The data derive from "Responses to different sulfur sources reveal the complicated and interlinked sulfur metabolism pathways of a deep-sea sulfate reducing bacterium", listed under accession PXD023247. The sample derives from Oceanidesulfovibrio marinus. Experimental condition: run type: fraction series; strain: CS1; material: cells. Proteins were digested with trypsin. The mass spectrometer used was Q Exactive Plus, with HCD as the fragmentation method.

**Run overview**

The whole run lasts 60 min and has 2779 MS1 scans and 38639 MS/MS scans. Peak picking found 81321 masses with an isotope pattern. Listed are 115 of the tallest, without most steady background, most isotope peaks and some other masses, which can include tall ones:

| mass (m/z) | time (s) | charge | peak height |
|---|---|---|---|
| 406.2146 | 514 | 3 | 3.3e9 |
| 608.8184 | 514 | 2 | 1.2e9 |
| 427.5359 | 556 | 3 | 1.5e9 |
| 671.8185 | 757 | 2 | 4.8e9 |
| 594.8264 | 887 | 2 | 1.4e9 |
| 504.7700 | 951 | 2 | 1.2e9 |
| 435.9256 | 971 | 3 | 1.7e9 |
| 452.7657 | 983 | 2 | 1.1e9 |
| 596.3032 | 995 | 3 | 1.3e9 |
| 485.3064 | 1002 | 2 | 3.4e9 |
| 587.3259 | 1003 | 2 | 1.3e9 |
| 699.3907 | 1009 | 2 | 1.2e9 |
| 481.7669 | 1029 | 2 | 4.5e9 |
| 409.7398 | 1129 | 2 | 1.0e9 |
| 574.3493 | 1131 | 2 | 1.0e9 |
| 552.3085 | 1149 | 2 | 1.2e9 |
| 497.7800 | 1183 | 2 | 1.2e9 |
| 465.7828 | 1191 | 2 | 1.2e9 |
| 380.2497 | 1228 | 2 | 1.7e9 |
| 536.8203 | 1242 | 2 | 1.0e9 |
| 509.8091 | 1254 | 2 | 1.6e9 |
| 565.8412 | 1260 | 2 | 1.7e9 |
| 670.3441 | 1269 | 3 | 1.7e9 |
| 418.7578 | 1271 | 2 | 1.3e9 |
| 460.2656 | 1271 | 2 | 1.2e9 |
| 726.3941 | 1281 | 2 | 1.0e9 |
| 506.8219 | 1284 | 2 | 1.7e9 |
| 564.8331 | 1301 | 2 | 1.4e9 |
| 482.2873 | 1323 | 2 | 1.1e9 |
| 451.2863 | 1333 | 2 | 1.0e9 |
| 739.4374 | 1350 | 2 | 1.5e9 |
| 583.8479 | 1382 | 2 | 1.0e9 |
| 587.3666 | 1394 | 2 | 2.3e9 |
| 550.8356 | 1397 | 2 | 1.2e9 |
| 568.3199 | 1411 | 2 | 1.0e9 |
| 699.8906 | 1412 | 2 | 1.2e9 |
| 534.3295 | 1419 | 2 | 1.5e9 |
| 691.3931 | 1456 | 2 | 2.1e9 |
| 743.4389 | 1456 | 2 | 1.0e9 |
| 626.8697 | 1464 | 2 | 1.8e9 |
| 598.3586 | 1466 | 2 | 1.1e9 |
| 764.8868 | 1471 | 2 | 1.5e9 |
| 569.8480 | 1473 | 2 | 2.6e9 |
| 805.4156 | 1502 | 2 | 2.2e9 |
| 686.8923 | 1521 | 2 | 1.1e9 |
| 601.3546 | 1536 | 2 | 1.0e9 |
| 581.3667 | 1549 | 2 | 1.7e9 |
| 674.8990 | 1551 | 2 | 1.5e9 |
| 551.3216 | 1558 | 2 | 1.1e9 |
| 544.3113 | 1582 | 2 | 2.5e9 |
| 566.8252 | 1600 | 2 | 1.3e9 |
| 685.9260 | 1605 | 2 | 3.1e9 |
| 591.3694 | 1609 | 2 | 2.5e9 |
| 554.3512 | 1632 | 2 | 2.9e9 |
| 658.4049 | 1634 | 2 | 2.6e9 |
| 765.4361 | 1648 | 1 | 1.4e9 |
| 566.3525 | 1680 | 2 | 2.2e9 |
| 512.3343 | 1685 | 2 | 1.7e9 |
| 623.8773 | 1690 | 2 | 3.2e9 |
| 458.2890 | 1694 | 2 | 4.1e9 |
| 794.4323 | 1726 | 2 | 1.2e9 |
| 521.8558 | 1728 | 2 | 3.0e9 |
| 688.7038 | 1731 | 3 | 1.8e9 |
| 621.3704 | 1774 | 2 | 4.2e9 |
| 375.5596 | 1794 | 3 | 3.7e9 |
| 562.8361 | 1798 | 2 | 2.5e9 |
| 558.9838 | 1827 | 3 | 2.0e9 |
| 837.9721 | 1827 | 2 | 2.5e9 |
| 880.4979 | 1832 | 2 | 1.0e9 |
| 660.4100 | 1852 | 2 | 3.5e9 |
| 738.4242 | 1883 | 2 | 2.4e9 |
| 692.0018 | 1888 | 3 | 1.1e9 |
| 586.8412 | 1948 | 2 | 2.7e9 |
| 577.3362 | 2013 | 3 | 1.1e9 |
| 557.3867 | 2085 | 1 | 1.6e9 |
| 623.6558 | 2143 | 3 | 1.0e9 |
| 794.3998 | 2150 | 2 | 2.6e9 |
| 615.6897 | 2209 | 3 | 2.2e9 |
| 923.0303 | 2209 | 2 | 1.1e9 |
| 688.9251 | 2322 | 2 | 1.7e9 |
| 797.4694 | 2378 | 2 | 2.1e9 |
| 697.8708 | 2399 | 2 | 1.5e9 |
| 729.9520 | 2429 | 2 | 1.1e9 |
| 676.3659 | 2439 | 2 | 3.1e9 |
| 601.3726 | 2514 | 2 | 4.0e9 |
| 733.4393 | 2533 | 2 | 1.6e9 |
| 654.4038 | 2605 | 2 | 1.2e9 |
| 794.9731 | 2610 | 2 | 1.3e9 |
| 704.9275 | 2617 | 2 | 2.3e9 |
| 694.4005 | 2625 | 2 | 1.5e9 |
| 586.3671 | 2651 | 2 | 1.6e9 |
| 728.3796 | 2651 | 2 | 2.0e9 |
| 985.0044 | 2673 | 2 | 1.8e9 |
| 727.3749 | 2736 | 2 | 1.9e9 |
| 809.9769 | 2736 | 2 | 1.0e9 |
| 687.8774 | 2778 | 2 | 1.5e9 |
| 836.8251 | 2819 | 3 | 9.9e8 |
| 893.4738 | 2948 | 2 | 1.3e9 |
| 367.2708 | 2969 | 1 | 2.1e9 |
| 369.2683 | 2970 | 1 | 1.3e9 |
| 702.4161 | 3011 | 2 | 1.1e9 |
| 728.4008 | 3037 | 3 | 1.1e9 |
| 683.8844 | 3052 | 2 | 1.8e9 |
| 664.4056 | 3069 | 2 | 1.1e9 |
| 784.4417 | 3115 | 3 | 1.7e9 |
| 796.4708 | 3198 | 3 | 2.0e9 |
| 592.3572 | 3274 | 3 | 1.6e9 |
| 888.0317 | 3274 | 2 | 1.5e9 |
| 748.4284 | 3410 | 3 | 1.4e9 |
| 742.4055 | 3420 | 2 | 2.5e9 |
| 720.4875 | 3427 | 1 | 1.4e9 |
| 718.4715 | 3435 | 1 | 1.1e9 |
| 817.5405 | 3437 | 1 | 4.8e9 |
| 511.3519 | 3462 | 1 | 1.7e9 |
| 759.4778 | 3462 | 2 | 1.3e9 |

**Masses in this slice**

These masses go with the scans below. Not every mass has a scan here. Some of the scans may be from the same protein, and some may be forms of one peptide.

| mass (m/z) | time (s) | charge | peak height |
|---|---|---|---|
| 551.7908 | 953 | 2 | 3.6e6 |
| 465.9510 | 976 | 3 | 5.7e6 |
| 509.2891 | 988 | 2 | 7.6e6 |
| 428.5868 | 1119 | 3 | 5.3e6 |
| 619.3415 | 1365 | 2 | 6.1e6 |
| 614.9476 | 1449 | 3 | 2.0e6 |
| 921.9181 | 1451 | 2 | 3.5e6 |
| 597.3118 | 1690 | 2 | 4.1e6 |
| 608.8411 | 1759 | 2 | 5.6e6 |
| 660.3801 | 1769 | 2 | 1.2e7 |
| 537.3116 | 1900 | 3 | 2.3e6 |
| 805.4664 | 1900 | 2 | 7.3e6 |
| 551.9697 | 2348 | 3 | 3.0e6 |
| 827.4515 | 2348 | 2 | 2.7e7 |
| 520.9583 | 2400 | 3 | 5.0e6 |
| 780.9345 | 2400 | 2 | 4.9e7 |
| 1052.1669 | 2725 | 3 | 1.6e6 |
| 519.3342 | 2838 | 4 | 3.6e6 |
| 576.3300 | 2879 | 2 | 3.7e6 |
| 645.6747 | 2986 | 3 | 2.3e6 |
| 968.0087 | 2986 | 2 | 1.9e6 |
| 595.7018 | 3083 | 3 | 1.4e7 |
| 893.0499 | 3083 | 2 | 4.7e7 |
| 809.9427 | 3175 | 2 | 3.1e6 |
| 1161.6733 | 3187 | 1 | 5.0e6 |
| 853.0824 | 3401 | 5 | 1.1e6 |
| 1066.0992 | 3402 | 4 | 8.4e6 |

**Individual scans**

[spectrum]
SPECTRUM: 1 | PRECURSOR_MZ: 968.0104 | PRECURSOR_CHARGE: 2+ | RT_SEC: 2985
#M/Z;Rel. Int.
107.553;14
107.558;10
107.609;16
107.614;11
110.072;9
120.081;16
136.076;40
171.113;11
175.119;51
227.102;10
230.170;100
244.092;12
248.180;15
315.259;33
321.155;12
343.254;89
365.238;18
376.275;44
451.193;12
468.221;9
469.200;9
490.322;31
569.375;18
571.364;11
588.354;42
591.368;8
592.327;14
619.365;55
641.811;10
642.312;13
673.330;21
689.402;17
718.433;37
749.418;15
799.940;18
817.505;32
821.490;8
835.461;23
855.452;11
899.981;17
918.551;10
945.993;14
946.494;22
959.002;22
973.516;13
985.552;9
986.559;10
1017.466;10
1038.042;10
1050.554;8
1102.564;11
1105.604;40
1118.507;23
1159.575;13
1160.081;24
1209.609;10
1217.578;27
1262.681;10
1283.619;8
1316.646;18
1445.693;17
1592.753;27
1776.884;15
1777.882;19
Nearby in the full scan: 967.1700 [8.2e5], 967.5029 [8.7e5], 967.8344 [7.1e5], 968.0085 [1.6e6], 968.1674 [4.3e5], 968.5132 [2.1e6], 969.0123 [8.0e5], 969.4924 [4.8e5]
Peak assignments:
  120.081 imm. F
  136.076 imm. Y
  175.119 y1
  230.170 tag ion
  244.092 NE internal
  315.259 a1
  321.155 y2-NH3
  343.254 b1
  468.221 y3-NH3
  490.322 b2
  591.368 a3
  619.365 b3
  673.330 y5
  718.433 b4
  817.505 b5
  918.551 b6
  959.002 prec-H2O 2+
  1017.466 y8
  1118.507 y9
  1217.578 y10
  1262.681 b9
  1316.646 y11
  1445.693 y12
  1592.753 y13
Rank 1: (+229.16)-LFEVVTTNETSFYR
Certainty: 99%
From: protein-glutamate O-methyltransferase (DQK91_12875, A0A6P1ZFV8)

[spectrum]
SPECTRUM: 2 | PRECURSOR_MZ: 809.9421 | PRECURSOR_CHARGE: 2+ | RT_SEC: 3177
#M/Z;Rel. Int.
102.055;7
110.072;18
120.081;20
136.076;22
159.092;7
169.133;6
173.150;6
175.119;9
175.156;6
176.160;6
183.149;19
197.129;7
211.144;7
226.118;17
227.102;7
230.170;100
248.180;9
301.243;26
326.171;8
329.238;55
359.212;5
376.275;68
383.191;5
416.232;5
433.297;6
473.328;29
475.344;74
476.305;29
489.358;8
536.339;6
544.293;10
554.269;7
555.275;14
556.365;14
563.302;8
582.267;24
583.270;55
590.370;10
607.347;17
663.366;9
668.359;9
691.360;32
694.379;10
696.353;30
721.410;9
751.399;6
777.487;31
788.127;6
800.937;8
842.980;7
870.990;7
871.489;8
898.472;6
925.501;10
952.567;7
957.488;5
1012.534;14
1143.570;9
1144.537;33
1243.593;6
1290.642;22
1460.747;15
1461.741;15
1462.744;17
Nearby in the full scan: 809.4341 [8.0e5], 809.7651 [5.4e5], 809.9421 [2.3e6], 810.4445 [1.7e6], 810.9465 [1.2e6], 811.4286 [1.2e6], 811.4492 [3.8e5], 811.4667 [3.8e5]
Peak assignments:
  120.081 imm. F
  230.170 tag ion
  301.243 a1
  329.238 b1
  376.275 y1
  475.344 y2
  476.305 b2
  590.370 y3
  607.347 b3
  694.379 b4
  721.410 y4
  751.399 b5
  800.937 prec-H2O 2+
  898.472 b6
  925.501 y6
  1012.534 y7
  1143.570 y8
  1144.537 b8
  1243.593 b9
  1290.642 y9
Rank 1: (+229.16)-VFMSGFMDVK(+229.16)
Certainty: 99%
From: RNA methyltransferase (E8L03_14230, A0ABX6NIY7)

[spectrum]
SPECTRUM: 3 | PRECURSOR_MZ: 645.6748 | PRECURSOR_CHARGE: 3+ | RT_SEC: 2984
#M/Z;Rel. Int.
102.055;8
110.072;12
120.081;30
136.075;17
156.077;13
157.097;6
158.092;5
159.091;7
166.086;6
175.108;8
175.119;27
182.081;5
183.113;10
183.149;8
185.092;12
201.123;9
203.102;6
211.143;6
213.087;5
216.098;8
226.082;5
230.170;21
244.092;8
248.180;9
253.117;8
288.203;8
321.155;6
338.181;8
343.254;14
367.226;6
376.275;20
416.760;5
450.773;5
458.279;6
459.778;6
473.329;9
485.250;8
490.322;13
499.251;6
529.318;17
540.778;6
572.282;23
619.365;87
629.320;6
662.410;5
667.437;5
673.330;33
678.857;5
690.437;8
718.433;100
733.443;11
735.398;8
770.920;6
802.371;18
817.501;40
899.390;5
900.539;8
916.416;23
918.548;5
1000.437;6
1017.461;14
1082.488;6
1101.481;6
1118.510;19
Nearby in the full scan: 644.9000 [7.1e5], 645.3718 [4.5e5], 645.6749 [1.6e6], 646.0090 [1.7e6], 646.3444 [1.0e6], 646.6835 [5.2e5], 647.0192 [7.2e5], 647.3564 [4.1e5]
The same neutral mass as scan 1, in a different charge state and at about the same time. The peaks in common include that scan's b3, b4, b5, b6, y1, y5, y8 and y9.
Peak assignments:
  102.055 imm. E
  120.081 imm. F
  136.075 imm. Y
  158.092 y1-NH3
  175.108 TT-CO internal
  175.119 y1
  183.113 VT-H2O internal
  185.092 TT-H2O internal
  201.123 VT internal
  203.102 TT internal
  216.098 TN internal
  226.082 NE-H2O internal
  230.170 tag ion
  244.092 NE internal
  321.155 y2-NH3
  338.181 y2
  343.254 b1
  485.250 y3
  490.322 b2
  572.282 y4
  619.365 b3
  673.330 y5
  690.437 a4
  718.433 b4
  802.371 y6
  817.501 b5
  899.390 y7-NH3
  900.539 b6-H2O
  916.416 y7
  918.548 b6
  1000.437 y8-NH3
  1017.461 y8
  1101.481 y9-NH3
  1118.510 y9
Rank 1: (+229.16)-LFEVVTTNETSFYR
Certainty: 99%
From: protein-glutamate O-methyltransferase (DQK91_12875, A0A6P1ZFV8)

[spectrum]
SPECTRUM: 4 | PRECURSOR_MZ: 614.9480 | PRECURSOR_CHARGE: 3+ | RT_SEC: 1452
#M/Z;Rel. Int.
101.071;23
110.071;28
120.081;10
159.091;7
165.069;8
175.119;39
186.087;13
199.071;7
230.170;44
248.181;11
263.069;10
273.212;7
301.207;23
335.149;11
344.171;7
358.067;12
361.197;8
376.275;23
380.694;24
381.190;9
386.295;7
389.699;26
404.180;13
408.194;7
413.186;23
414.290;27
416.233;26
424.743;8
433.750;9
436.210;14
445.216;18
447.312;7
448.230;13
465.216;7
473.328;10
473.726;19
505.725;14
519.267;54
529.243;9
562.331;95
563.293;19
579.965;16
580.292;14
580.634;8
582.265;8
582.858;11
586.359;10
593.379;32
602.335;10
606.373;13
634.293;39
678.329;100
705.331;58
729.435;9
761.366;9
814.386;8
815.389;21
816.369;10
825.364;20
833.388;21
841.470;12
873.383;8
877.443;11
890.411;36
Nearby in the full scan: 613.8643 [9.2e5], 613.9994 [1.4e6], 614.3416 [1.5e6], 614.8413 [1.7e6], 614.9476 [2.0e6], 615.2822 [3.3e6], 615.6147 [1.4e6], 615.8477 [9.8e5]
Peak assignments:
  101.071 imm. Q
  120.081 imm. F
  159.091 imm. W
  175.119 y1
  186.087 QG internal
  230.170 tag ion
  263.069 DM(+15.99) internal
  344.171 y2-NH3
  361.197 y2
  408.194 y7-H2O 2+
  416.233 b2
  448.230 y3
  519.267 y4
  634.293 y5
  678.329 b4
  705.331 y6
  761.366 b5-CH4SO
  816.369 y7-NH3
  825.364 b5
  833.388 y7
  873.383 y8-NH3
  890.411 y8
Rank 1: (+229.16)-GEFDM(+15.99)QGQADASWR
Certainty: 99%
From: TetR/AcrR family transcriptional regulator (DQK91_08460, A0A6P1ZHU3)

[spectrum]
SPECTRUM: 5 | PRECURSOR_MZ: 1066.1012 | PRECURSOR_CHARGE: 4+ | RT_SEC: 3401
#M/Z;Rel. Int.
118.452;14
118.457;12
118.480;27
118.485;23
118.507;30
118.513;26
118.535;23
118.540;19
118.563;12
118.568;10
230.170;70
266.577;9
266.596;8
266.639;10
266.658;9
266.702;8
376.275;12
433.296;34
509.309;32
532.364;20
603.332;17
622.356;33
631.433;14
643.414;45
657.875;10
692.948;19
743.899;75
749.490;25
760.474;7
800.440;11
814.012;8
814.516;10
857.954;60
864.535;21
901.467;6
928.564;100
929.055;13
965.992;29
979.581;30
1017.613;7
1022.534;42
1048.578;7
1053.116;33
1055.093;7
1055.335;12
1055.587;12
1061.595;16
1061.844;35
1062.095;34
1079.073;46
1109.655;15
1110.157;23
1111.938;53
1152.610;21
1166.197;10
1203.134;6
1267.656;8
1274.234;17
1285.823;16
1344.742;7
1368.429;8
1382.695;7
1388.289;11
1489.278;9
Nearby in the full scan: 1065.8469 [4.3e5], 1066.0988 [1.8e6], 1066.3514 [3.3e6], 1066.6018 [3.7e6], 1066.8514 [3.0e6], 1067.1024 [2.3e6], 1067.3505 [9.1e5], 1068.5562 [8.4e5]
Peak assignments:
  230.170 tag ion
  376.275 y1
  433.296 y2
  509.309 b5 2+
  532.364 y3
  603.332 b3
  622.356 b7 2+
  631.433 y4
  643.414 y8 2+
  657.875 b8 2+
  692.948 y9 2+
  743.899 b10 2+
  749.490 y10 2+
  760.474 y5
  800.440 b11 2+
  814.012 y11 2+
  814.516 y11 2+ iso1
  857.954 b12 2+
  864.535 y12 2+
  901.467 b13 2+
  928.564 y7
  929.055 y13 2+
  965.992 b14 2+
  979.581 y14 2+
  1017.613 b5
  1022.534 b15 2+
  1053.116 y15 2+
  1061.595 prec-H2O 4+
  1061.844 prec-NH3 4+
  1062.095 prec-NH3 4+ iso1
  1079.073 b16 2+
  1109.655 y16 2+
  1110.157 y16 2+ iso1
  1111.938 b24 3+
  1152.610 b17 2+
  1166.197 y17 2+
  1203.134 b18 2+
  1267.656 b19 2+
  1274.234 y19 2+
  1285.823 y8
  1382.695 b21 2+
  1388.289 y21 2+
Rank 1: (+229.16)-PFEGK(+229.16)PEAGDLDSELLFTETELVK(+229.16)PAEVVGK(+229.16)
Certainty: 99%
From: Adenylyl-sulfate reductase subunit beta (aprB, A0A6P1ZM66)

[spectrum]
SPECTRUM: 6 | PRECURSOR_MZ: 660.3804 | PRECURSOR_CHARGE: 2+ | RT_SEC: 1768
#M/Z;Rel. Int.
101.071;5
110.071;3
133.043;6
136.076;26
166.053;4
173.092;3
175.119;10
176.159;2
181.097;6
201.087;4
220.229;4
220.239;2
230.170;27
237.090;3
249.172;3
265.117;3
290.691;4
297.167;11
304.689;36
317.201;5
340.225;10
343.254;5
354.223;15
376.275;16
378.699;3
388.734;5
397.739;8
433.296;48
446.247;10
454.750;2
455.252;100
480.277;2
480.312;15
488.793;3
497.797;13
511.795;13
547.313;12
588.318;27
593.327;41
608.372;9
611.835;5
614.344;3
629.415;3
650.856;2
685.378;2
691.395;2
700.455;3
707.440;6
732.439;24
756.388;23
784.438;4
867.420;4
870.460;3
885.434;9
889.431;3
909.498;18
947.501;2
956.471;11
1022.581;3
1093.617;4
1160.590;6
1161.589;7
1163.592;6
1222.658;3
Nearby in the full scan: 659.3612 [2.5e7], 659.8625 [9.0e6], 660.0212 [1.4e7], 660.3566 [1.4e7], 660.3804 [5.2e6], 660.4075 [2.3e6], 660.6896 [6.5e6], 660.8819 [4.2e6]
Peak assignments:
  136.076 imm. Y
  175.119 y1
  230.170 tag ion
  588.318 b4
  685.378 b5
  732.439 y6
  784.438 b6
  947.501 b7
Rank 1: (+229.16)-GVSDPVYVVR
Certainty: 90%
From: Methyltransferase type 11 (E8L03_18530, A0ABX6NME0)

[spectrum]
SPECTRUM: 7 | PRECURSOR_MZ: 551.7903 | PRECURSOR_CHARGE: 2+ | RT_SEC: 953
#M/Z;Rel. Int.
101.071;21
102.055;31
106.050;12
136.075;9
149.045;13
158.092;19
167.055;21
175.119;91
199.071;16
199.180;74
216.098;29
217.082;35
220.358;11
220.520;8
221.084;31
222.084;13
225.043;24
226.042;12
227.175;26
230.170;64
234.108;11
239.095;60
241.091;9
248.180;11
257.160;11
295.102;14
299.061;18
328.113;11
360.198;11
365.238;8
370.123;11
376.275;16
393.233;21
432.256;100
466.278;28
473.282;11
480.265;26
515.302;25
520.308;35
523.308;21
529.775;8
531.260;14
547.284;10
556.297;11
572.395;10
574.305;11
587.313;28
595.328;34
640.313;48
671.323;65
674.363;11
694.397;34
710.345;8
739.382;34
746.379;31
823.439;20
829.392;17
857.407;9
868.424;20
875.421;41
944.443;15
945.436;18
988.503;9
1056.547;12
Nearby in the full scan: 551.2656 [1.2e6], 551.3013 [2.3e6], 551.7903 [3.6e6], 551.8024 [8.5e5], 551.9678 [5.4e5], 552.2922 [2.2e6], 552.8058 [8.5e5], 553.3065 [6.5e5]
Peak assignments:
  136.075 imm. Y
  158.092 y1-NH3
  175.119 y1
  230.170 tag ion
  257.160 y2-NH3
  365.238 a1
  393.233 b1
  432.256 y4
  547.284 y5
  556.297 b2
  671.323 b3
  710.345 y6
  829.392 b5
Rank 1: (+229.16)-YYN(+0.98)GTVR
Certainty: 99%
From: LemA family protein (DQK91_17730, A0A6P1ZCA9)

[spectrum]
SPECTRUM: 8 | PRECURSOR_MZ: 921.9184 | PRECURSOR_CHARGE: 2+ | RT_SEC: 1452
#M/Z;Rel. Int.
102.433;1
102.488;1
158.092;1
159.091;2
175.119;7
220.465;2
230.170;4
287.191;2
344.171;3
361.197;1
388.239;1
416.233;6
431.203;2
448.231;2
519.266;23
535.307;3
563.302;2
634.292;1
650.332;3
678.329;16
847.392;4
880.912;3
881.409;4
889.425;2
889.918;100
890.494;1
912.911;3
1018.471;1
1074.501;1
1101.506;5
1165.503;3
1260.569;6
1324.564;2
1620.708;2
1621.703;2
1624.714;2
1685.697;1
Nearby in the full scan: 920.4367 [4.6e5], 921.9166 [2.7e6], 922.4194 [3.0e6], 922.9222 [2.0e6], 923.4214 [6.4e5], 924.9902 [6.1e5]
Same neutral mass as scan 4, in a different charge state and at about the same time. The peaks in common include that scan's b2, b4, y1, y2, y3, y4 and y5.
Peak assignments:
  158.092 y1-NH3
  159.091 imm. W
  175.119 y1
  230.170 tag ion
  287.191 b1
  344.171 y2-NH3
  361.197 y2
  388.239 a2
  416.233 b2
  431.203 y3-NH3
  448.231 y3
  519.266 y4
  535.307 a3
  563.302 b3
  634.292 y5
  650.332 a4
  678.329 b4
  889.425 b6-CH4SO
  889.918 prec-CH4SO 2+
  912.911 prec-H2O 2+
  1018.471 y9
  1074.501 b8-CH4SO
  1101.506 y10-CH4SO
  1165.503 y10
  1260.569 b10-CH4SO
  1324.564 b10
Rank 1: (+229.16)-GEFDM(+15.99)QGQADASWR
Certainty: 99%
From: TetR/AcrR family transcriptional regulator (DQK91_08460, A0A6P1ZHU3)

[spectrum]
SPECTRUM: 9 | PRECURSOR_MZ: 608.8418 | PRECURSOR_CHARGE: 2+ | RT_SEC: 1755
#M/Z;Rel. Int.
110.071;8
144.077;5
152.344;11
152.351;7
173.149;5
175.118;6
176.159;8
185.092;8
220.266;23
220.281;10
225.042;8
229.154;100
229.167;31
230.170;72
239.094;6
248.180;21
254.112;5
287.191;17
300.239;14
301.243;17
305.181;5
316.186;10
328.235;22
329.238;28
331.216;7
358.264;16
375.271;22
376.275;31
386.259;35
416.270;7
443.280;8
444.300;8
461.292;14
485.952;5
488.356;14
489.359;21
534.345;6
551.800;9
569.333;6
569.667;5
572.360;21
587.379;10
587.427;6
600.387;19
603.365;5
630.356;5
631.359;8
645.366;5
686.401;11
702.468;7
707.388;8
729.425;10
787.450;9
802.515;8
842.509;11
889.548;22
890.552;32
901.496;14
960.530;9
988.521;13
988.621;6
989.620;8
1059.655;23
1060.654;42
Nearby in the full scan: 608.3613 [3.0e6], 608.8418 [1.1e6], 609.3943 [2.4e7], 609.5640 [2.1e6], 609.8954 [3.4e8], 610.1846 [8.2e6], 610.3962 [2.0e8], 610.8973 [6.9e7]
Peak assignments:
  229.154 y2
  230.170 tag ion
  316.186 y3
  331.216 b1
  444.300 b2
  572.360 b3
  686.401 b4
  787.450 b5
  901.496 b6
  960.530 a7
  988.521 b7
Rank 1: (+229.16)-TLQNTNSPL
Certainty: 99%
From: histidine kinase (E8L03_11105, A0ABX6NFR2)

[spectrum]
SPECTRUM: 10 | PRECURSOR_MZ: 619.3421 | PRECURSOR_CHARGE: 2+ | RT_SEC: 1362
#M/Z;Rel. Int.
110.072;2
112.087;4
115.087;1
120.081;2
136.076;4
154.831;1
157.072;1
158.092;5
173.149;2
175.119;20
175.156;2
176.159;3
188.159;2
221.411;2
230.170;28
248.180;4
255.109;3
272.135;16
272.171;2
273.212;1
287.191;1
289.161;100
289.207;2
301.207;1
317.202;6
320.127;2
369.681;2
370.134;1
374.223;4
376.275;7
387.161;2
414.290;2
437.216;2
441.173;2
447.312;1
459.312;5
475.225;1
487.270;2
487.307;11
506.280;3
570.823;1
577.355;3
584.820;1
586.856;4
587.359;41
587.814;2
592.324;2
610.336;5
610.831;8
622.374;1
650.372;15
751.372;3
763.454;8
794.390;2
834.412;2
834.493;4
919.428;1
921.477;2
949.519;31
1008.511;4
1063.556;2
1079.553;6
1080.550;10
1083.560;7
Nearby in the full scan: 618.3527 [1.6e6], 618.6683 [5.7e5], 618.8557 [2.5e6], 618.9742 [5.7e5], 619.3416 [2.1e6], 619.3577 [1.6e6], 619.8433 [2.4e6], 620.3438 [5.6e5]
Peak assignments:
  112.087 imm. R-NH3
  136.076 imm. Y
  158.092 y1-NH3
  175.119 y1
  230.170 tag ion
  272.135 y2-NH3
  289.161 y2
  289.207 a1
  317.202 b1
  374.223 b2
  387.161 y3-NH3
  459.312 a3
  475.225 y4
  487.307 b3
  610.336 prec-H2O 2+
  610.831 prec-NH3 2+
  622.374 a4
  650.372 b4
  751.372 y6
  763.454 b5
  834.493 b6
  921.477 y8
  949.519 b7
  1063.556 b8
Rank 1: (+229.16)-SGIYIADNR
Certainty: 99%
From: protein-glutamate O-methyltransferase (DQK91_12875, A0A6P1ZFV8)

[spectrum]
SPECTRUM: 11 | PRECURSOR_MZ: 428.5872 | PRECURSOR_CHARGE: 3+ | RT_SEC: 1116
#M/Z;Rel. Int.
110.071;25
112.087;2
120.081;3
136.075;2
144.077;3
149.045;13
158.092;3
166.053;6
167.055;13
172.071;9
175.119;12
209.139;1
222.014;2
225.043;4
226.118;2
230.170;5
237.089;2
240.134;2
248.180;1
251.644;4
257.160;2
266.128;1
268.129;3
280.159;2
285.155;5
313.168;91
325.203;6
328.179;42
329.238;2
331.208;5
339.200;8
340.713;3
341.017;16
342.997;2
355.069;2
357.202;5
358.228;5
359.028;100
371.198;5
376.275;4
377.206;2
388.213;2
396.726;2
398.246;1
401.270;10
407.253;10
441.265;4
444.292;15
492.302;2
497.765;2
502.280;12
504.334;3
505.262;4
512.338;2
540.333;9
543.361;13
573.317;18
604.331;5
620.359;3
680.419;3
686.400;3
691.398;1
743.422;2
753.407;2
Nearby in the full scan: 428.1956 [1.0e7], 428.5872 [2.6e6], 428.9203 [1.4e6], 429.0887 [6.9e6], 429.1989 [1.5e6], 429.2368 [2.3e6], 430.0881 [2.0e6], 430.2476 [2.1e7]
Peak assignments:
  110.071 imm. H
  112.087 imm. R-NH3
  158.092 y1-NH3
  175.119 y1
  230.170 tag ion
  257.160 y2-NH3
  331.208 y3
  340.713 y6 2+
  371.198 b4 2+
  377.206 b1
  407.253 prec-CH4SO 3+
  441.265 b2-CH4SO
  444.292 y4
  505.262 b2
  540.333 b3-CH4SO
  543.361 y5
  604.331 b3
  680.419 y6
Rank 1: (+229.16)-M(+15.99)QVHVIGVR
Certainty: 99%
From: TetR/AcrR family transcriptional regulator (DQK91_08460, A0A6P1ZHU3)

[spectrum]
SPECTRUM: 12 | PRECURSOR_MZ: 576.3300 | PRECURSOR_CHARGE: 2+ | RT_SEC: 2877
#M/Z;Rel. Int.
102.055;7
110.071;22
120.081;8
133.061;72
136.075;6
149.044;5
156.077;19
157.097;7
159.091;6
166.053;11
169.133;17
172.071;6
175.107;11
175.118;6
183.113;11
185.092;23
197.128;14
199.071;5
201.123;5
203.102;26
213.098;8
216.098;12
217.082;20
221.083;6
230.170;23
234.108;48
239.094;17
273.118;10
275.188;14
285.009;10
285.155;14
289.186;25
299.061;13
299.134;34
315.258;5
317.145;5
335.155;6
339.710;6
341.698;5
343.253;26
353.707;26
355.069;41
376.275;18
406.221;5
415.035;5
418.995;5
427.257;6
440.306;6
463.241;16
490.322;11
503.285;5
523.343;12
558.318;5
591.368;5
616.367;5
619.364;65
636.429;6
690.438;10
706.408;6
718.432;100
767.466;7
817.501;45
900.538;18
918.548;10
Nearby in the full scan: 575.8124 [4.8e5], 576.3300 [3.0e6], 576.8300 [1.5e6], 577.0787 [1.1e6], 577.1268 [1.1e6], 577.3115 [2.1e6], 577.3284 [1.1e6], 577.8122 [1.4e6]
Compared with scan 3, the neutral mass is about 783.36 Da lighter. The peaks in common include scan 3's b1, b2, b3, b4, b5 and b6. Shifted by that mass: scan 3's y7 to 133.061 (y1 here), y8 to 234.108 (y2 here), y9 to 335.155 (y3 here).
Peak assignments:
  102.055 imm. E
  120.081 imm. F
  133.061 y1
  175.107 TT-CO internal
  183.113 VT-H2O internal
  185.092 TT-H2O internal
  201.123 VT internal
  203.102 TT internal
  216.098 y2-H2O
  217.082 y2-NH3
  230.170 tag ion
  234.108 y2
  315.258 a1
  317.145 y3-H2O
  335.155 y3
  343.253 b1
  490.322 b2
  591.368 a3
  619.364 b3
  690.438 a4
  718.432 b4
  817.501 b5
  900.538 b6-H2O
  918.548 b6
Rank 1: (+229.16)-LFEVVTTN
Certainty: 99%
From: protein-glutamate O-methyltransferase (DQK91_12875, A0A6P1ZFV8)

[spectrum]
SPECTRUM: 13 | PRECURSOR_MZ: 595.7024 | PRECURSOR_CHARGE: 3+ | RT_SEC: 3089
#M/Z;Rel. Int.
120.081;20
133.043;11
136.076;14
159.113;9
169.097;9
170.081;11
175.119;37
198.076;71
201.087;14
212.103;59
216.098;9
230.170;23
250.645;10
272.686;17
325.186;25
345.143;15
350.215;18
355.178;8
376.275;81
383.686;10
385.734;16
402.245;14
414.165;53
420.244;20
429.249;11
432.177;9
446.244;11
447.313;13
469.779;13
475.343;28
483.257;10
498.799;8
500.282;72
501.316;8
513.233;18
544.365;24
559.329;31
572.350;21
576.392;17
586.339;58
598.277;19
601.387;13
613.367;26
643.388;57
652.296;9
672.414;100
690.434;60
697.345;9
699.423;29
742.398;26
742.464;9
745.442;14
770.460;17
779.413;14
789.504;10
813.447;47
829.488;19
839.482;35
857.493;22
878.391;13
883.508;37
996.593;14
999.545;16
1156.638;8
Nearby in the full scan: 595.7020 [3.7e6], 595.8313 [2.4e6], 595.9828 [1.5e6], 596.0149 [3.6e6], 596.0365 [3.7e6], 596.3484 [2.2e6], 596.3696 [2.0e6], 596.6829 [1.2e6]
Peak assignments:
  230.170 tag ion
  325.186 IPN internal
  376.275 y1
  446.244 b2
  475.343 y2
  559.329 b3
  576.392 y3
  672.414 b4
  690.434 y4
  789.504 y5
  883.508 b6
  996.593 b7
Rank 1: (+229.16)-TDLIPNLVNTVK(+229.16)
Certainty: 99%
From: LemA family protein (DQK91_17730, A0A6P1ZCA9)

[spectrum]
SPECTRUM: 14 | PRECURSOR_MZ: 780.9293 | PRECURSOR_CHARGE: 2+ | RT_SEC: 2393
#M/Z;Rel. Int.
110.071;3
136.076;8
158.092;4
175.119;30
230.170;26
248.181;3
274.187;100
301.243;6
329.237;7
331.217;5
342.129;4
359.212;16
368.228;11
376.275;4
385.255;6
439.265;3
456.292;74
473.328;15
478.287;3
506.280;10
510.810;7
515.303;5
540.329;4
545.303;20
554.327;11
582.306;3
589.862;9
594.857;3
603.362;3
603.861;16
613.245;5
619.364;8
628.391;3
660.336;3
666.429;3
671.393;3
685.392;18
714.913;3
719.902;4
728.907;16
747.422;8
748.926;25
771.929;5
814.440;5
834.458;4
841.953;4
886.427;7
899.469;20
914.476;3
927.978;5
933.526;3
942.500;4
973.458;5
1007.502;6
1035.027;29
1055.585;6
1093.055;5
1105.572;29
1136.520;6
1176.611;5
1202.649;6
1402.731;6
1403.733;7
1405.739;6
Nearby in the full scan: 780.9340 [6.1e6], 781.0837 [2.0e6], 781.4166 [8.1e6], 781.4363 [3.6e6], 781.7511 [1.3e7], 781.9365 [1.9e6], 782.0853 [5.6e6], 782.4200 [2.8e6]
Peak assignments:
  158.092 y1-NH3
  175.119 y1
  230.170 tag ion
  331.217 a1
  359.212 b1
  368.228 y3-NH3
  385.255 y3
  439.265 y4-NH3
  456.292 y4
  478.287 a2
  506.280 b2
  619.364 b3
  747.422 b4
  771.929 prec-H2O 2+
  814.440 y8
  834.458 b5
  933.526 b6
  942.500 y9
  1055.585 y10
  1105.572 b8
  1176.611 b9
  1202.649 y11
Rank 1: (+229.16)-EFLQSVGDAPLR
Certainty: 90%
From: RNA methyltransferase (E8L03_14230, A0ABX6NIY7)

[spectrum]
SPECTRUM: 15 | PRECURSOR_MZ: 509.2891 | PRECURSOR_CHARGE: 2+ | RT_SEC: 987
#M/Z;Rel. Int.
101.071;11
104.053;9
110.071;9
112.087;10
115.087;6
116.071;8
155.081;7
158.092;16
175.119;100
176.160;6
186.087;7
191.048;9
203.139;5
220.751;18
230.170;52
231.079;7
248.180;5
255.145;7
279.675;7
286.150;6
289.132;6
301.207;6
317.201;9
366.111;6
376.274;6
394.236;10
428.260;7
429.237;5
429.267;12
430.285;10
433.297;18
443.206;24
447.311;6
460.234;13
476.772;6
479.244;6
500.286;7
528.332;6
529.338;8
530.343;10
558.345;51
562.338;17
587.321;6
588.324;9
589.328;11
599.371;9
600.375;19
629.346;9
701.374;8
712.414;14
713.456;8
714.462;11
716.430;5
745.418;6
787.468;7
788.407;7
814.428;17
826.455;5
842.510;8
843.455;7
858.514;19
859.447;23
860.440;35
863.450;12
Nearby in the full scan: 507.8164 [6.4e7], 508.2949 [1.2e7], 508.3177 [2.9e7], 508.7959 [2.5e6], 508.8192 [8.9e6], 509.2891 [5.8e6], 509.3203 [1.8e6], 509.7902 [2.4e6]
Peak assignments:
  101.071 imm. Q
  104.053 imm. M
  112.087 imm. R-NH3
  158.092 y1-NH3
  175.119 y1
  230.170 tag ion
  289.132 y2-NH3
  317.201 b1
  430.285 b2
  443.206 y4-NH3
  460.234 y4
  500.286 prec-H2O 2+
  530.343 a3
  558.345 b3
  701.374 y6
  712.414 b5
  843.455 b6
Rank 1: (+229.16)-SLQPGMR
Certainty: 55%
Alternatives: anything else (45%)
From: Methyltransferase type 11 (E8L03_18530, A0ABX6NME0), if the peptide is right

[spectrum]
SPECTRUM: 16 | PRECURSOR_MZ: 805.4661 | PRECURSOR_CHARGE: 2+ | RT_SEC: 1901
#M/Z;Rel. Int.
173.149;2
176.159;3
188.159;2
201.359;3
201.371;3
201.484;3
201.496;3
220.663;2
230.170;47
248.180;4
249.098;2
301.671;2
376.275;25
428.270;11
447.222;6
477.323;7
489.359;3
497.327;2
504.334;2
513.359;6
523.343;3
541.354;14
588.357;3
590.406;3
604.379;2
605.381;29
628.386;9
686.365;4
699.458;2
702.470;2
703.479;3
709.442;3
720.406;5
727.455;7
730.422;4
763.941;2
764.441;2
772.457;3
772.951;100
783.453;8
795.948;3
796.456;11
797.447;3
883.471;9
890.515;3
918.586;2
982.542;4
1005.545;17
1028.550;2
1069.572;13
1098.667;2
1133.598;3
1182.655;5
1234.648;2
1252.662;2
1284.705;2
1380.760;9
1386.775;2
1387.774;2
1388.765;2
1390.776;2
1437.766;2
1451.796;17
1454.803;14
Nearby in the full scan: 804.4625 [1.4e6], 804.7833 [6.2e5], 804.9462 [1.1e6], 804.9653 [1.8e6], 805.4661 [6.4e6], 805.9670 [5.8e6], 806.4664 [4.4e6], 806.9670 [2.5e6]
Peak assignments:
  230.170 tag ion
  376.275 y1
  428.270 b2
  477.323 y2
  513.359 a3
  523.343 b3-H2O
  541.354 b3
  588.357 y3-NH3
  605.381 y3
  628.386 b4
  699.458 a5
  709.442 b5-H2O
  720.406 y4
  727.455 b5
  796.456 prec-H2O 2+
  883.471 y5
  890.515 b6
  982.542 y6
  1005.545 b7
  1069.572 y7
  1133.598 b8
  1182.655 y8
  1234.648 b9
Rank 1: (+229.16)-PTISVYDQTK(+229.16)
Certainty: 99%
From: Large ribosomal subunit protein uL4 (rplD, A0A6P1ZE37)

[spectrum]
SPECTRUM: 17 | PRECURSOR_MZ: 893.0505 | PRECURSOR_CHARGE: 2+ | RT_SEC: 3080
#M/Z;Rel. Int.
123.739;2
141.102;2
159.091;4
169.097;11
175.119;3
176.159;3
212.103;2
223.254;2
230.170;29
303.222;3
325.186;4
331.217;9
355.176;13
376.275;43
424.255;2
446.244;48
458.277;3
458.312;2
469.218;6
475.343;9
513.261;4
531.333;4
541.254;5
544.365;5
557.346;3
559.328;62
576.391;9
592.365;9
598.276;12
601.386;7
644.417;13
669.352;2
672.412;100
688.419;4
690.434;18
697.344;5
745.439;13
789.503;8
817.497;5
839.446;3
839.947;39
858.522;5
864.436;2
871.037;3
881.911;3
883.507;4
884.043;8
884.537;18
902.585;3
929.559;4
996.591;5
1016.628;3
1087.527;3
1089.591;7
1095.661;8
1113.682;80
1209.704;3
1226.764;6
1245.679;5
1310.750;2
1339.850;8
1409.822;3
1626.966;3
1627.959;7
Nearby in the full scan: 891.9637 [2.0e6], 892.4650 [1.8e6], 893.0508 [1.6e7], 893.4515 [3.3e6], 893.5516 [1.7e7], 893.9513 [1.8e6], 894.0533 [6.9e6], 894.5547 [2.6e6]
Same neutral mass as scan 13, in a different charge state and at about the same time. Recurring here: scan 13's b4, b6, b7, y1, y2, y3, y4 and y5.
Peak assignments:
  212.103 PN internal
  230.170 tag ion
  303.222 a1
  325.186 IPN internal
  331.217 b1
  376.275 y1
  424.255 PNLV internal
  446.244 b2
  458.312 y2-NH3
  475.343 y2
  531.333 a3
  557.346 y8 2+
  559.328 b3
  576.391 y3
  644.417 a4
  672.412 b4
  690.434 y4
  789.503 y5
  883.507 b6
  884.043 prec-H2O 2+
  884.537 prec-NH3 2+
  902.585 y6
  996.591 b7
  1016.628 y7
  1095.661 b8
  1113.682 y8
  1209.704 b9
  1226.764 y9
  1310.750 b10
  1339.850 y10
  1409.822 b11
Rank 1: (+229.16)-TDLIPNLVNTVK(+229.16)
Certainty: 99%
From: LemA family protein (DQK91_17730, A0A6P1ZCA9)

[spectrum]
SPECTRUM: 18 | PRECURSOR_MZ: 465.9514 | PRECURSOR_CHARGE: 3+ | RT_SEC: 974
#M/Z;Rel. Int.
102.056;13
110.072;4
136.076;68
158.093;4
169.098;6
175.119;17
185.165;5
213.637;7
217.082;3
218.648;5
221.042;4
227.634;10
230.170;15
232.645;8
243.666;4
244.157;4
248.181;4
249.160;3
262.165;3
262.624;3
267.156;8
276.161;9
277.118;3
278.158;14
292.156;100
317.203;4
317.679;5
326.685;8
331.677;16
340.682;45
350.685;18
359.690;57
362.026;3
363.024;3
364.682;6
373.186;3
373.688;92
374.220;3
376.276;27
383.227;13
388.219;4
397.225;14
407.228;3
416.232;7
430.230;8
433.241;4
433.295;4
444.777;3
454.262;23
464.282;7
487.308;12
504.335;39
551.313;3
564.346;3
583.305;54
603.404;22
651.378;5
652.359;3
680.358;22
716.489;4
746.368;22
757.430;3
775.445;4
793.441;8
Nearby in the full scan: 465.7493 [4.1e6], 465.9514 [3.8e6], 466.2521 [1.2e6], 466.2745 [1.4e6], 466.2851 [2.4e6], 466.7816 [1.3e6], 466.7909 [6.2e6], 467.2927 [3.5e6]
Peak assignments:
  102.056 imm. E
  110.072 imm. H
  230.170 tag ion
  232.645 b2 2+
  244.157 y2-NH3 2+
  267.156 b3-H2O 2+
  276.161 b3 2+
  331.677 b4-H2O 2+
  340.682 b4 2+
  376.276 y1
  388.219 b5-H2O 2+
  397.225 b5 2+
  464.282 b2
  487.308 y2-NH3
  504.335 y2
  551.313 b3
  603.404 y3
  652.359 a4
  680.358 b4
  716.489 y4
  793.441 b5
Rank 1: (+229.16)-PHSEIVQK(+229.16)
Certainty: 99%
From: TetR/AcrR family transcriptional regulator (DQK91_08460, A0A6P1ZHU3)

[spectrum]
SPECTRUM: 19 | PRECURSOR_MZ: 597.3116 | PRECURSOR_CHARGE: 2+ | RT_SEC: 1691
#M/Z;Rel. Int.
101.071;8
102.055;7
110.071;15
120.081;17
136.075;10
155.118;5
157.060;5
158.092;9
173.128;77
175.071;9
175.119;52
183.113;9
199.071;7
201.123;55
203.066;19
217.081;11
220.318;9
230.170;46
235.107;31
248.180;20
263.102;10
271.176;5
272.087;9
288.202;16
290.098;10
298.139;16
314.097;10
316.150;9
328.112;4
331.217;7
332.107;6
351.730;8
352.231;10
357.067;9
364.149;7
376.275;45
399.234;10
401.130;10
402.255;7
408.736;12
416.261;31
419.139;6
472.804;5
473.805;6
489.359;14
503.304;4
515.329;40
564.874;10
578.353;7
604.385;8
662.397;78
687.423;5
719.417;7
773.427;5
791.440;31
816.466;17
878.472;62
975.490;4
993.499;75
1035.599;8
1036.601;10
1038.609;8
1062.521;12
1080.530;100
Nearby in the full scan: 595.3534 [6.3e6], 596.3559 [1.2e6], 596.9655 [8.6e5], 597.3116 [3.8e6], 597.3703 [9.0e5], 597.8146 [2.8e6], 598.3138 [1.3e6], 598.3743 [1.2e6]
Peak assignments:
  101.071 imm. Q
  102.055 imm. E
  120.081 imm. F
  158.092 y1-NH3
  173.128 a2
  175.071 SD-CO internal
  175.119 y1
  183.113 b2-H2O
  199.071 SE-H2O internal
  201.123 b2
  203.066 SD internal
  217.081 SE internal
  271.176 y2-NH3
  272.087 SDS-H2O internal
  288.202 y2
  290.098 SDS internal
  298.139 b3-H2O
  314.097 DSE-H2O internal
  316.150 b3
  332.107 DSE internal
  364.149 SEF internal
  399.234 y3-NH3
  416.261 y3
  419.139 SDSE internal
  515.329 y4
  662.397 y5
  773.427 y6-H2O
  791.440 y6
  878.472 y7
  975.490 y8-H2O
  993.499 y8
  1062.521 y9-H2O
  1080.530 y9
Rank 1: ISDSEFVQLR
Certainty: 99%
From: protein-glutamate O-methyltransferase (DQK91_12875, A0A6P1ZFV8)

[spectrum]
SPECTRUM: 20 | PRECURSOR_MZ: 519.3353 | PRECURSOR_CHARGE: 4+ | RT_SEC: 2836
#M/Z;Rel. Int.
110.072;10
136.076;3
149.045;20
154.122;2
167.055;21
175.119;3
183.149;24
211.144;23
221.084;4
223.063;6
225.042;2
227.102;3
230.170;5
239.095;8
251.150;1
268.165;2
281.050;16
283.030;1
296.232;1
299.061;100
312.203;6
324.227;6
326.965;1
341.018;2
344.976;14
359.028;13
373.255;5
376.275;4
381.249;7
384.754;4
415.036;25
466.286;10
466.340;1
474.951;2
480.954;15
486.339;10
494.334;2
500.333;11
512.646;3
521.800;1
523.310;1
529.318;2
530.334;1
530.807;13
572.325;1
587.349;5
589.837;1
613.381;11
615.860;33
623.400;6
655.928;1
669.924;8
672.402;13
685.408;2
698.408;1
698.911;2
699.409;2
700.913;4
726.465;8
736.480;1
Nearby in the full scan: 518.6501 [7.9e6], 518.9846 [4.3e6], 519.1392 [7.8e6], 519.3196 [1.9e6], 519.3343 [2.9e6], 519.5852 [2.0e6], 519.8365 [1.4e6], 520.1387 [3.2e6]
Peak assignments:
  110.072 imm. H
  175.119 y1
  230.170 tag ion
  312.203 y5 2+
  373.255 y3
  486.339 y4
  500.333 b5 2+
  529.318 b3
  530.334 b10 3+
  613.381 b7 2+
  623.400 y5
  669.924 b8 2+
  726.465 b9 2+
  736.480 y6
Rank 1: (+229.16)-EVAIK(+229.16)PEILHLVVR
Certainty: 99%
From: Large ribosomal subunit protein uL4 (rplD, A0A6P1ZE37)

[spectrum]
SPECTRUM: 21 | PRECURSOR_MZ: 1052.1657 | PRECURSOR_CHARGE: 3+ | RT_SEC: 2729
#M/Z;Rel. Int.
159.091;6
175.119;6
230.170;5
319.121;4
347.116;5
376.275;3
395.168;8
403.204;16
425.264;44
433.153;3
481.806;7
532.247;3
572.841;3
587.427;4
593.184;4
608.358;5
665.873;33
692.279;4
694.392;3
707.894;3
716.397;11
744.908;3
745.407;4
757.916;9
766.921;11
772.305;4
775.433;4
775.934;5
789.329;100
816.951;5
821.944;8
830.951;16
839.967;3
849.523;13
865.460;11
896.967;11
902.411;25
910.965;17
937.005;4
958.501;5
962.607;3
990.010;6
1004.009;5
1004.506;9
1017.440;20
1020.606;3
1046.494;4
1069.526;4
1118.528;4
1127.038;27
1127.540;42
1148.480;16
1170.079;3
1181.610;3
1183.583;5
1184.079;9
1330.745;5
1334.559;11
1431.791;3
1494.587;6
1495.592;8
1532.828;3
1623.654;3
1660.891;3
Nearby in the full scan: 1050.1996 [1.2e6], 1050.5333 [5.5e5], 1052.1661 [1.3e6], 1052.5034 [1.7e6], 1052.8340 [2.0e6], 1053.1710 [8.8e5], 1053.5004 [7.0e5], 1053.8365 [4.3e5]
Peak assignments:
  159.091 imm. W
  175.119 y1
  230.170 tag ion
  319.121 C(+57.02)W-CO internal
  347.116 C(+57.02)W internal
  395.168 y7 2+
  403.204 y4
  425.264 b3 2+
  433.153 WMD internal
  481.806 b4 2+
  532.247 y5
  572.841 b6 2+
  587.427 b1
  593.184 C(+57.02)WMD internal
  608.358 b7 2+
  665.873 b8 2+
  692.279 y6
  716.397 b9 2+
  757.916 b10-H2O 2+
  766.921 b10 2+
  772.305 y7-NH3
  789.329 y7
  821.944 b11-H2O 2+
  830.951 b11 2+
  849.523 b3
  902.411 y8
  910.965 b12 2+
  962.607 b4
  1004.009 b13 2+
  1004.506 b13 2+ iso1
  1017.440 y9
  1046.494 prec-NH3 3+
  1069.526 b14 2+
  1118.528 b15-NH3 2+
  1127.038 b15 2+
  1127.540 b15 2+ iso1
  1148.480 y10
  1183.583 b16 2+
  1184.079 b16 2+ iso1
  1330.745 b8
  1334.559 y11
  1431.791 b9
  1494.587 y12
  1495.592 y12 iso1
  1532.828 b10
  1660.891 b11
Rank 1: (+229.16)-K(+229.16)FDIE(-18.01)AADTTQC(+57.02)WMDIPC(+57.02)EGGNR
Certainty: 85%
Alternatives: anything else (15%)
From: Adenylyl-sulfate reductase subunit beta (aprB, A0A6P1ZM66)

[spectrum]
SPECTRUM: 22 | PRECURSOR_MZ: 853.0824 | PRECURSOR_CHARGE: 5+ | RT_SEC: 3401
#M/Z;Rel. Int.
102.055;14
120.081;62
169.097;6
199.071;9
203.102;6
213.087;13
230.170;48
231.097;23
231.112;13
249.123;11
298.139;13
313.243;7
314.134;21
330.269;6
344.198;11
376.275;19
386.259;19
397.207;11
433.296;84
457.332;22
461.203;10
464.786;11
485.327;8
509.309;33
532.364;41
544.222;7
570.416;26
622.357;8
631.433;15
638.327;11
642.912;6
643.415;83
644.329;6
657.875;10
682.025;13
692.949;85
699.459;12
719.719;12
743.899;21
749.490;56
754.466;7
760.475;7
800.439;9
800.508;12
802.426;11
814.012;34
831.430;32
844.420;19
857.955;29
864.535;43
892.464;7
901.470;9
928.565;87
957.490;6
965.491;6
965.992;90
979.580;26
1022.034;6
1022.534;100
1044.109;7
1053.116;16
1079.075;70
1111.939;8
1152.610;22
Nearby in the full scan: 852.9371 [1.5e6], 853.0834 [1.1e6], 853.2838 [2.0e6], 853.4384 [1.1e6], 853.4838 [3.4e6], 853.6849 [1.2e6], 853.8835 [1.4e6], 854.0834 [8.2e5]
The same neutral mass as scan 5, in a different charge state and at about the same time. Recurring here: that scan's y7, y8 2+, y9 2+, y10 2+, y11 2+, y12 2+, y14 2+ and y15 2+.
Peak assignments:
  102.055 imm. E
  120.081 imm. F
  169.097 PA internal
  203.102 TE-CO internal
  213.087 TE-H2O internal
  230.170 tag ion
  231.097 TE internal
  231.112 FT-H2O internal
  249.123 FT internal
  298.139 PEA internal
  376.275 y1
  397.207 PAEV internal
  433.296 y2
  457.332 VK(+229.16) internal
  464.786 y7 2+
  509.309 b5 2+
  532.364 y3
  570.416 LVK(+229.16) internal
  622.357 b7 2+
  631.433 y4
  643.415 y8 2+
  657.875 b8 2+
  692.949 y9 2+
  699.459 ELVK(+229.16) internal
  743.899 b10 2+
  749.490 y10 2+
  760.475 y5
  800.439 b11 2+
  814.012 y11 2+
  857.955 b12 2+
  864.535 y12 2+
  892.464 b13-H2O 2+
  901.470 b13 2+
  928.565 y7
  965.992 b14 2+
  979.580 y14 2+
  1022.534 b15 2+
  1044.109 y15-H2O 2+
  1053.116 y15 2+
  1079.075 b16 2+
  1111.939 b24 3+
  1152.610 b17 2+
Rank 1: (+229.16)-PFEGK(+229.16)PEAGDLDSELLFTETELVK(+229.16)PAEVVGK(+229.16)
Certainty: 99%
From: Adenylyl-sulfate reductase subunit beta (aprB, A0A6P1ZM66)

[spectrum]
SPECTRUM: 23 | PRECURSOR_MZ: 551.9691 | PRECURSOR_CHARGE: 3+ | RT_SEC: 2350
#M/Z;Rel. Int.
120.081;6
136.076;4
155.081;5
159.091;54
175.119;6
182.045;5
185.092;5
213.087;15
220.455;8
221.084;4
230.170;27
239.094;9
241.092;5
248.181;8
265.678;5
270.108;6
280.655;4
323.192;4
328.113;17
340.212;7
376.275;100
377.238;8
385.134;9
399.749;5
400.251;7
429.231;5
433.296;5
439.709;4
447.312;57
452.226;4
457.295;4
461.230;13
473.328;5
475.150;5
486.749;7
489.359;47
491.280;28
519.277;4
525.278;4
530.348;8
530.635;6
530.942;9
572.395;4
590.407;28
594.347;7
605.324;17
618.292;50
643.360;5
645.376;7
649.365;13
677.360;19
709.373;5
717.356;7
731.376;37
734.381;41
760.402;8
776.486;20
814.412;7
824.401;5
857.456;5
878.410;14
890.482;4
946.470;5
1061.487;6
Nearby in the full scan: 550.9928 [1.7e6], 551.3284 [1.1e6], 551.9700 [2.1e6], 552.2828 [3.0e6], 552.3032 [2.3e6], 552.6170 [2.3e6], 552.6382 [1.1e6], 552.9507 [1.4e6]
Peak assignments:
  159.091 imm. W
  230.170 tag ion
  376.275 y1
  489.359 y2
  530.635 prec-CH4SO 3+
  572.395 y3-H2O
  590.407 y3
  618.292 b4
  731.376 b5
  776.486 y4
  814.412 b6-CH4SO
  878.410 b6
Rank 1: (+229.16)-GSEDIM(+15.99)WTIK(+229.16)
Certainty: 99%
From: Adenylyl-sulfate reductase subunit beta (aprB, A0A6P1ZM66)
Likely also present: (+229.16)-FNWGPDDM(+15.99)AK(+229.16) (3+, m/z 552.28): y2 447.312, b2 491.280, y3 594.347, b3 677.360, y4 709.373, b4 734.381, y5 824.401, b7 1061.487

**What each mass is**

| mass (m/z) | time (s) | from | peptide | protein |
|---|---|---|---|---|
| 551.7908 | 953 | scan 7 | (+229.16)-YYN(+0.98)GTVR | LemA family protein (A0A6P1ZCA9) |
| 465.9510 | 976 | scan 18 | (+229.16)-PHSEIVQK(+229.16) | TetR/AcrR family transcriptional regulator (A0A6P1ZHU3) |
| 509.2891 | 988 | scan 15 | (+229.16)-SLQPGMR (uncertain) | Methyltransferase type 11 (A0ABX6NME0), if the peptide is right |
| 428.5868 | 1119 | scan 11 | (+229.16)-M(+15.99)QVHVIGVR | TetR/AcrR family transcriptional regulator (A0A6P1ZHU3) |
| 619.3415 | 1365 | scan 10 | (+229.16)-SGIYIADNR | protein-glutamate O-methyltransferase (A0A6P1ZFV8) |
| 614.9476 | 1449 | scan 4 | (+229.16)-GEFDM(+15.99)QGQADASWR | TetR/AcrR family transcriptional regulator (A0A6P1ZHU3) |
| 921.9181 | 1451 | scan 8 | (+229.16)-GEFDM(+15.99)QGQADASWR | TetR/AcrR family transcriptional regulator (A0A6P1ZHU3) |
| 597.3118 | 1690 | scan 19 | ISDSEFVQLR | protein-glutamate O-methyltransferase (A0A6P1ZFV8) |
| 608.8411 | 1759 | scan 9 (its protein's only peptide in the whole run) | (+229.16)-TLQNTNSPL | histidine kinase (A0ABX6NFR2) (rests on one peptide) |
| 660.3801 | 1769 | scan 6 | (+229.16)-GVSDPVYVVR | Methyltransferase type 11 (A0ABX6NME0) |
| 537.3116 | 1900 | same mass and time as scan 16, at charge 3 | (+229.16)-PTISVYDQTK(+229.16) | rplD |
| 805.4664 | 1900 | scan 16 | (+229.16)-PTISVYDQTK(+229.16) | rplD |
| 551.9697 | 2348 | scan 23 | (+229.16)-GSEDIM(+15.99)WTIK(+229.16) | aprB |
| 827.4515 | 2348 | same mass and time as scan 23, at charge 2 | (+229.16)-GSEDIM(+15.99)WTIK(+229.16) | aprB |
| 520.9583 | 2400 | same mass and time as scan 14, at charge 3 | (+229.16)-EFLQSVGDAPLR | RNA methyltransferase (A0ABX6NIY7) |
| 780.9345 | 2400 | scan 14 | (+229.16)-EFLQSVGDAPLR | RNA methyltransferase (A0ABX6NIY7) |
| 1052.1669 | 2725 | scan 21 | (+229.16)-K(+229.16)FDIE(-18.01)AADTTQC(+57.02)WMDIPC(+57.02)EGGNR | aprB |
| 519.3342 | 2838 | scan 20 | (+229.16)-EVAIK(+229.16)PEILHLVVR | rplD |
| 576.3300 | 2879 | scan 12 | (+229.16)-LFEVVTTN | protein-glutamate O-methyltransferase (A0A6P1ZFV8) |
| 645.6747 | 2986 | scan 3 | (+229.16)-LFEVVTTNETSFYR | protein-glutamate O-methyltransferase (A0A6P1ZFV8) |
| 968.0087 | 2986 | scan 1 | (+229.16)-LFEVVTTNETSFYR | protein-glutamate O-methyltransferase (A0A6P1ZFV8) |
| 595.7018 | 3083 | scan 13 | (+229.16)-TDLIPNLVNTVK(+229.16) | LemA family protein (A0A6P1ZCA9) |
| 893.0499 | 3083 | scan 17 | (+229.16)-TDLIPNLVNTVK(+229.16) | LemA family protein (A0A6P1ZCA9) |
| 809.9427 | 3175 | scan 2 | (+229.16)-VFMSGFMDVK(+229.16) | RNA methyltransferase (A0ABX6NIY7) |
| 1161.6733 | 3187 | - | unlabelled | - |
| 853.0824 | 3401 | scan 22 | (+229.16)-PFEGK(+229.16)PEAGDLDSELLFTETELVK(+229.16)PAEVVGK(+229.16) | aprB |
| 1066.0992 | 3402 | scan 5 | (+229.16)-PFEGK(+229.16)PEAGDLDSELLFTETELVK(+229.16)PAEVVGK(+229.16) | aprB |

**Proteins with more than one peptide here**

- Scans 1, 3, 10, 12 and 19: 4 peptides of protein-glutamate O-methyltransferase (DQK91_12875, A0A6P1ZFV8). These scans cover residues 17-26, 33-41 and 81-94 of its 291 residues.
- Scans 2 and 14: 2 peptides of RNA methyltransferase (E8L03_14230, A0ABX6NIY7). These scans cover residues 84-105 of its 258 residues.
- Scans 4, 8, 11 and 18: 3 peptides of TetR/AcrR family transcriptional regulator (DQK91_08460, A0A6P1ZHU3). These scans cover residues 2-9, 105-113 and 190-203 of its 223 residues.
- Scans 5, 21, 22 and 23: 3 peptides of Adenylyl-sulfate reductase subunit beta (aprB, A0A6P1ZM66). These scans cover residues 82-91 and 114-167 of its 167 residues.
- Scans 7, 13 and 17: 2 peptides of LemA family protein (DQK91_17730, A0A6P1ZCA9). These scans cover residues 44-55 and 137-143 of its 184 residues.
- Scans 16 and 20: 2 peptides of Large ribosomal subunit protein uL4 (rplD, A0A6P1ZE37). These scans cover residues 2-11 and 25-38 of its 206 residues.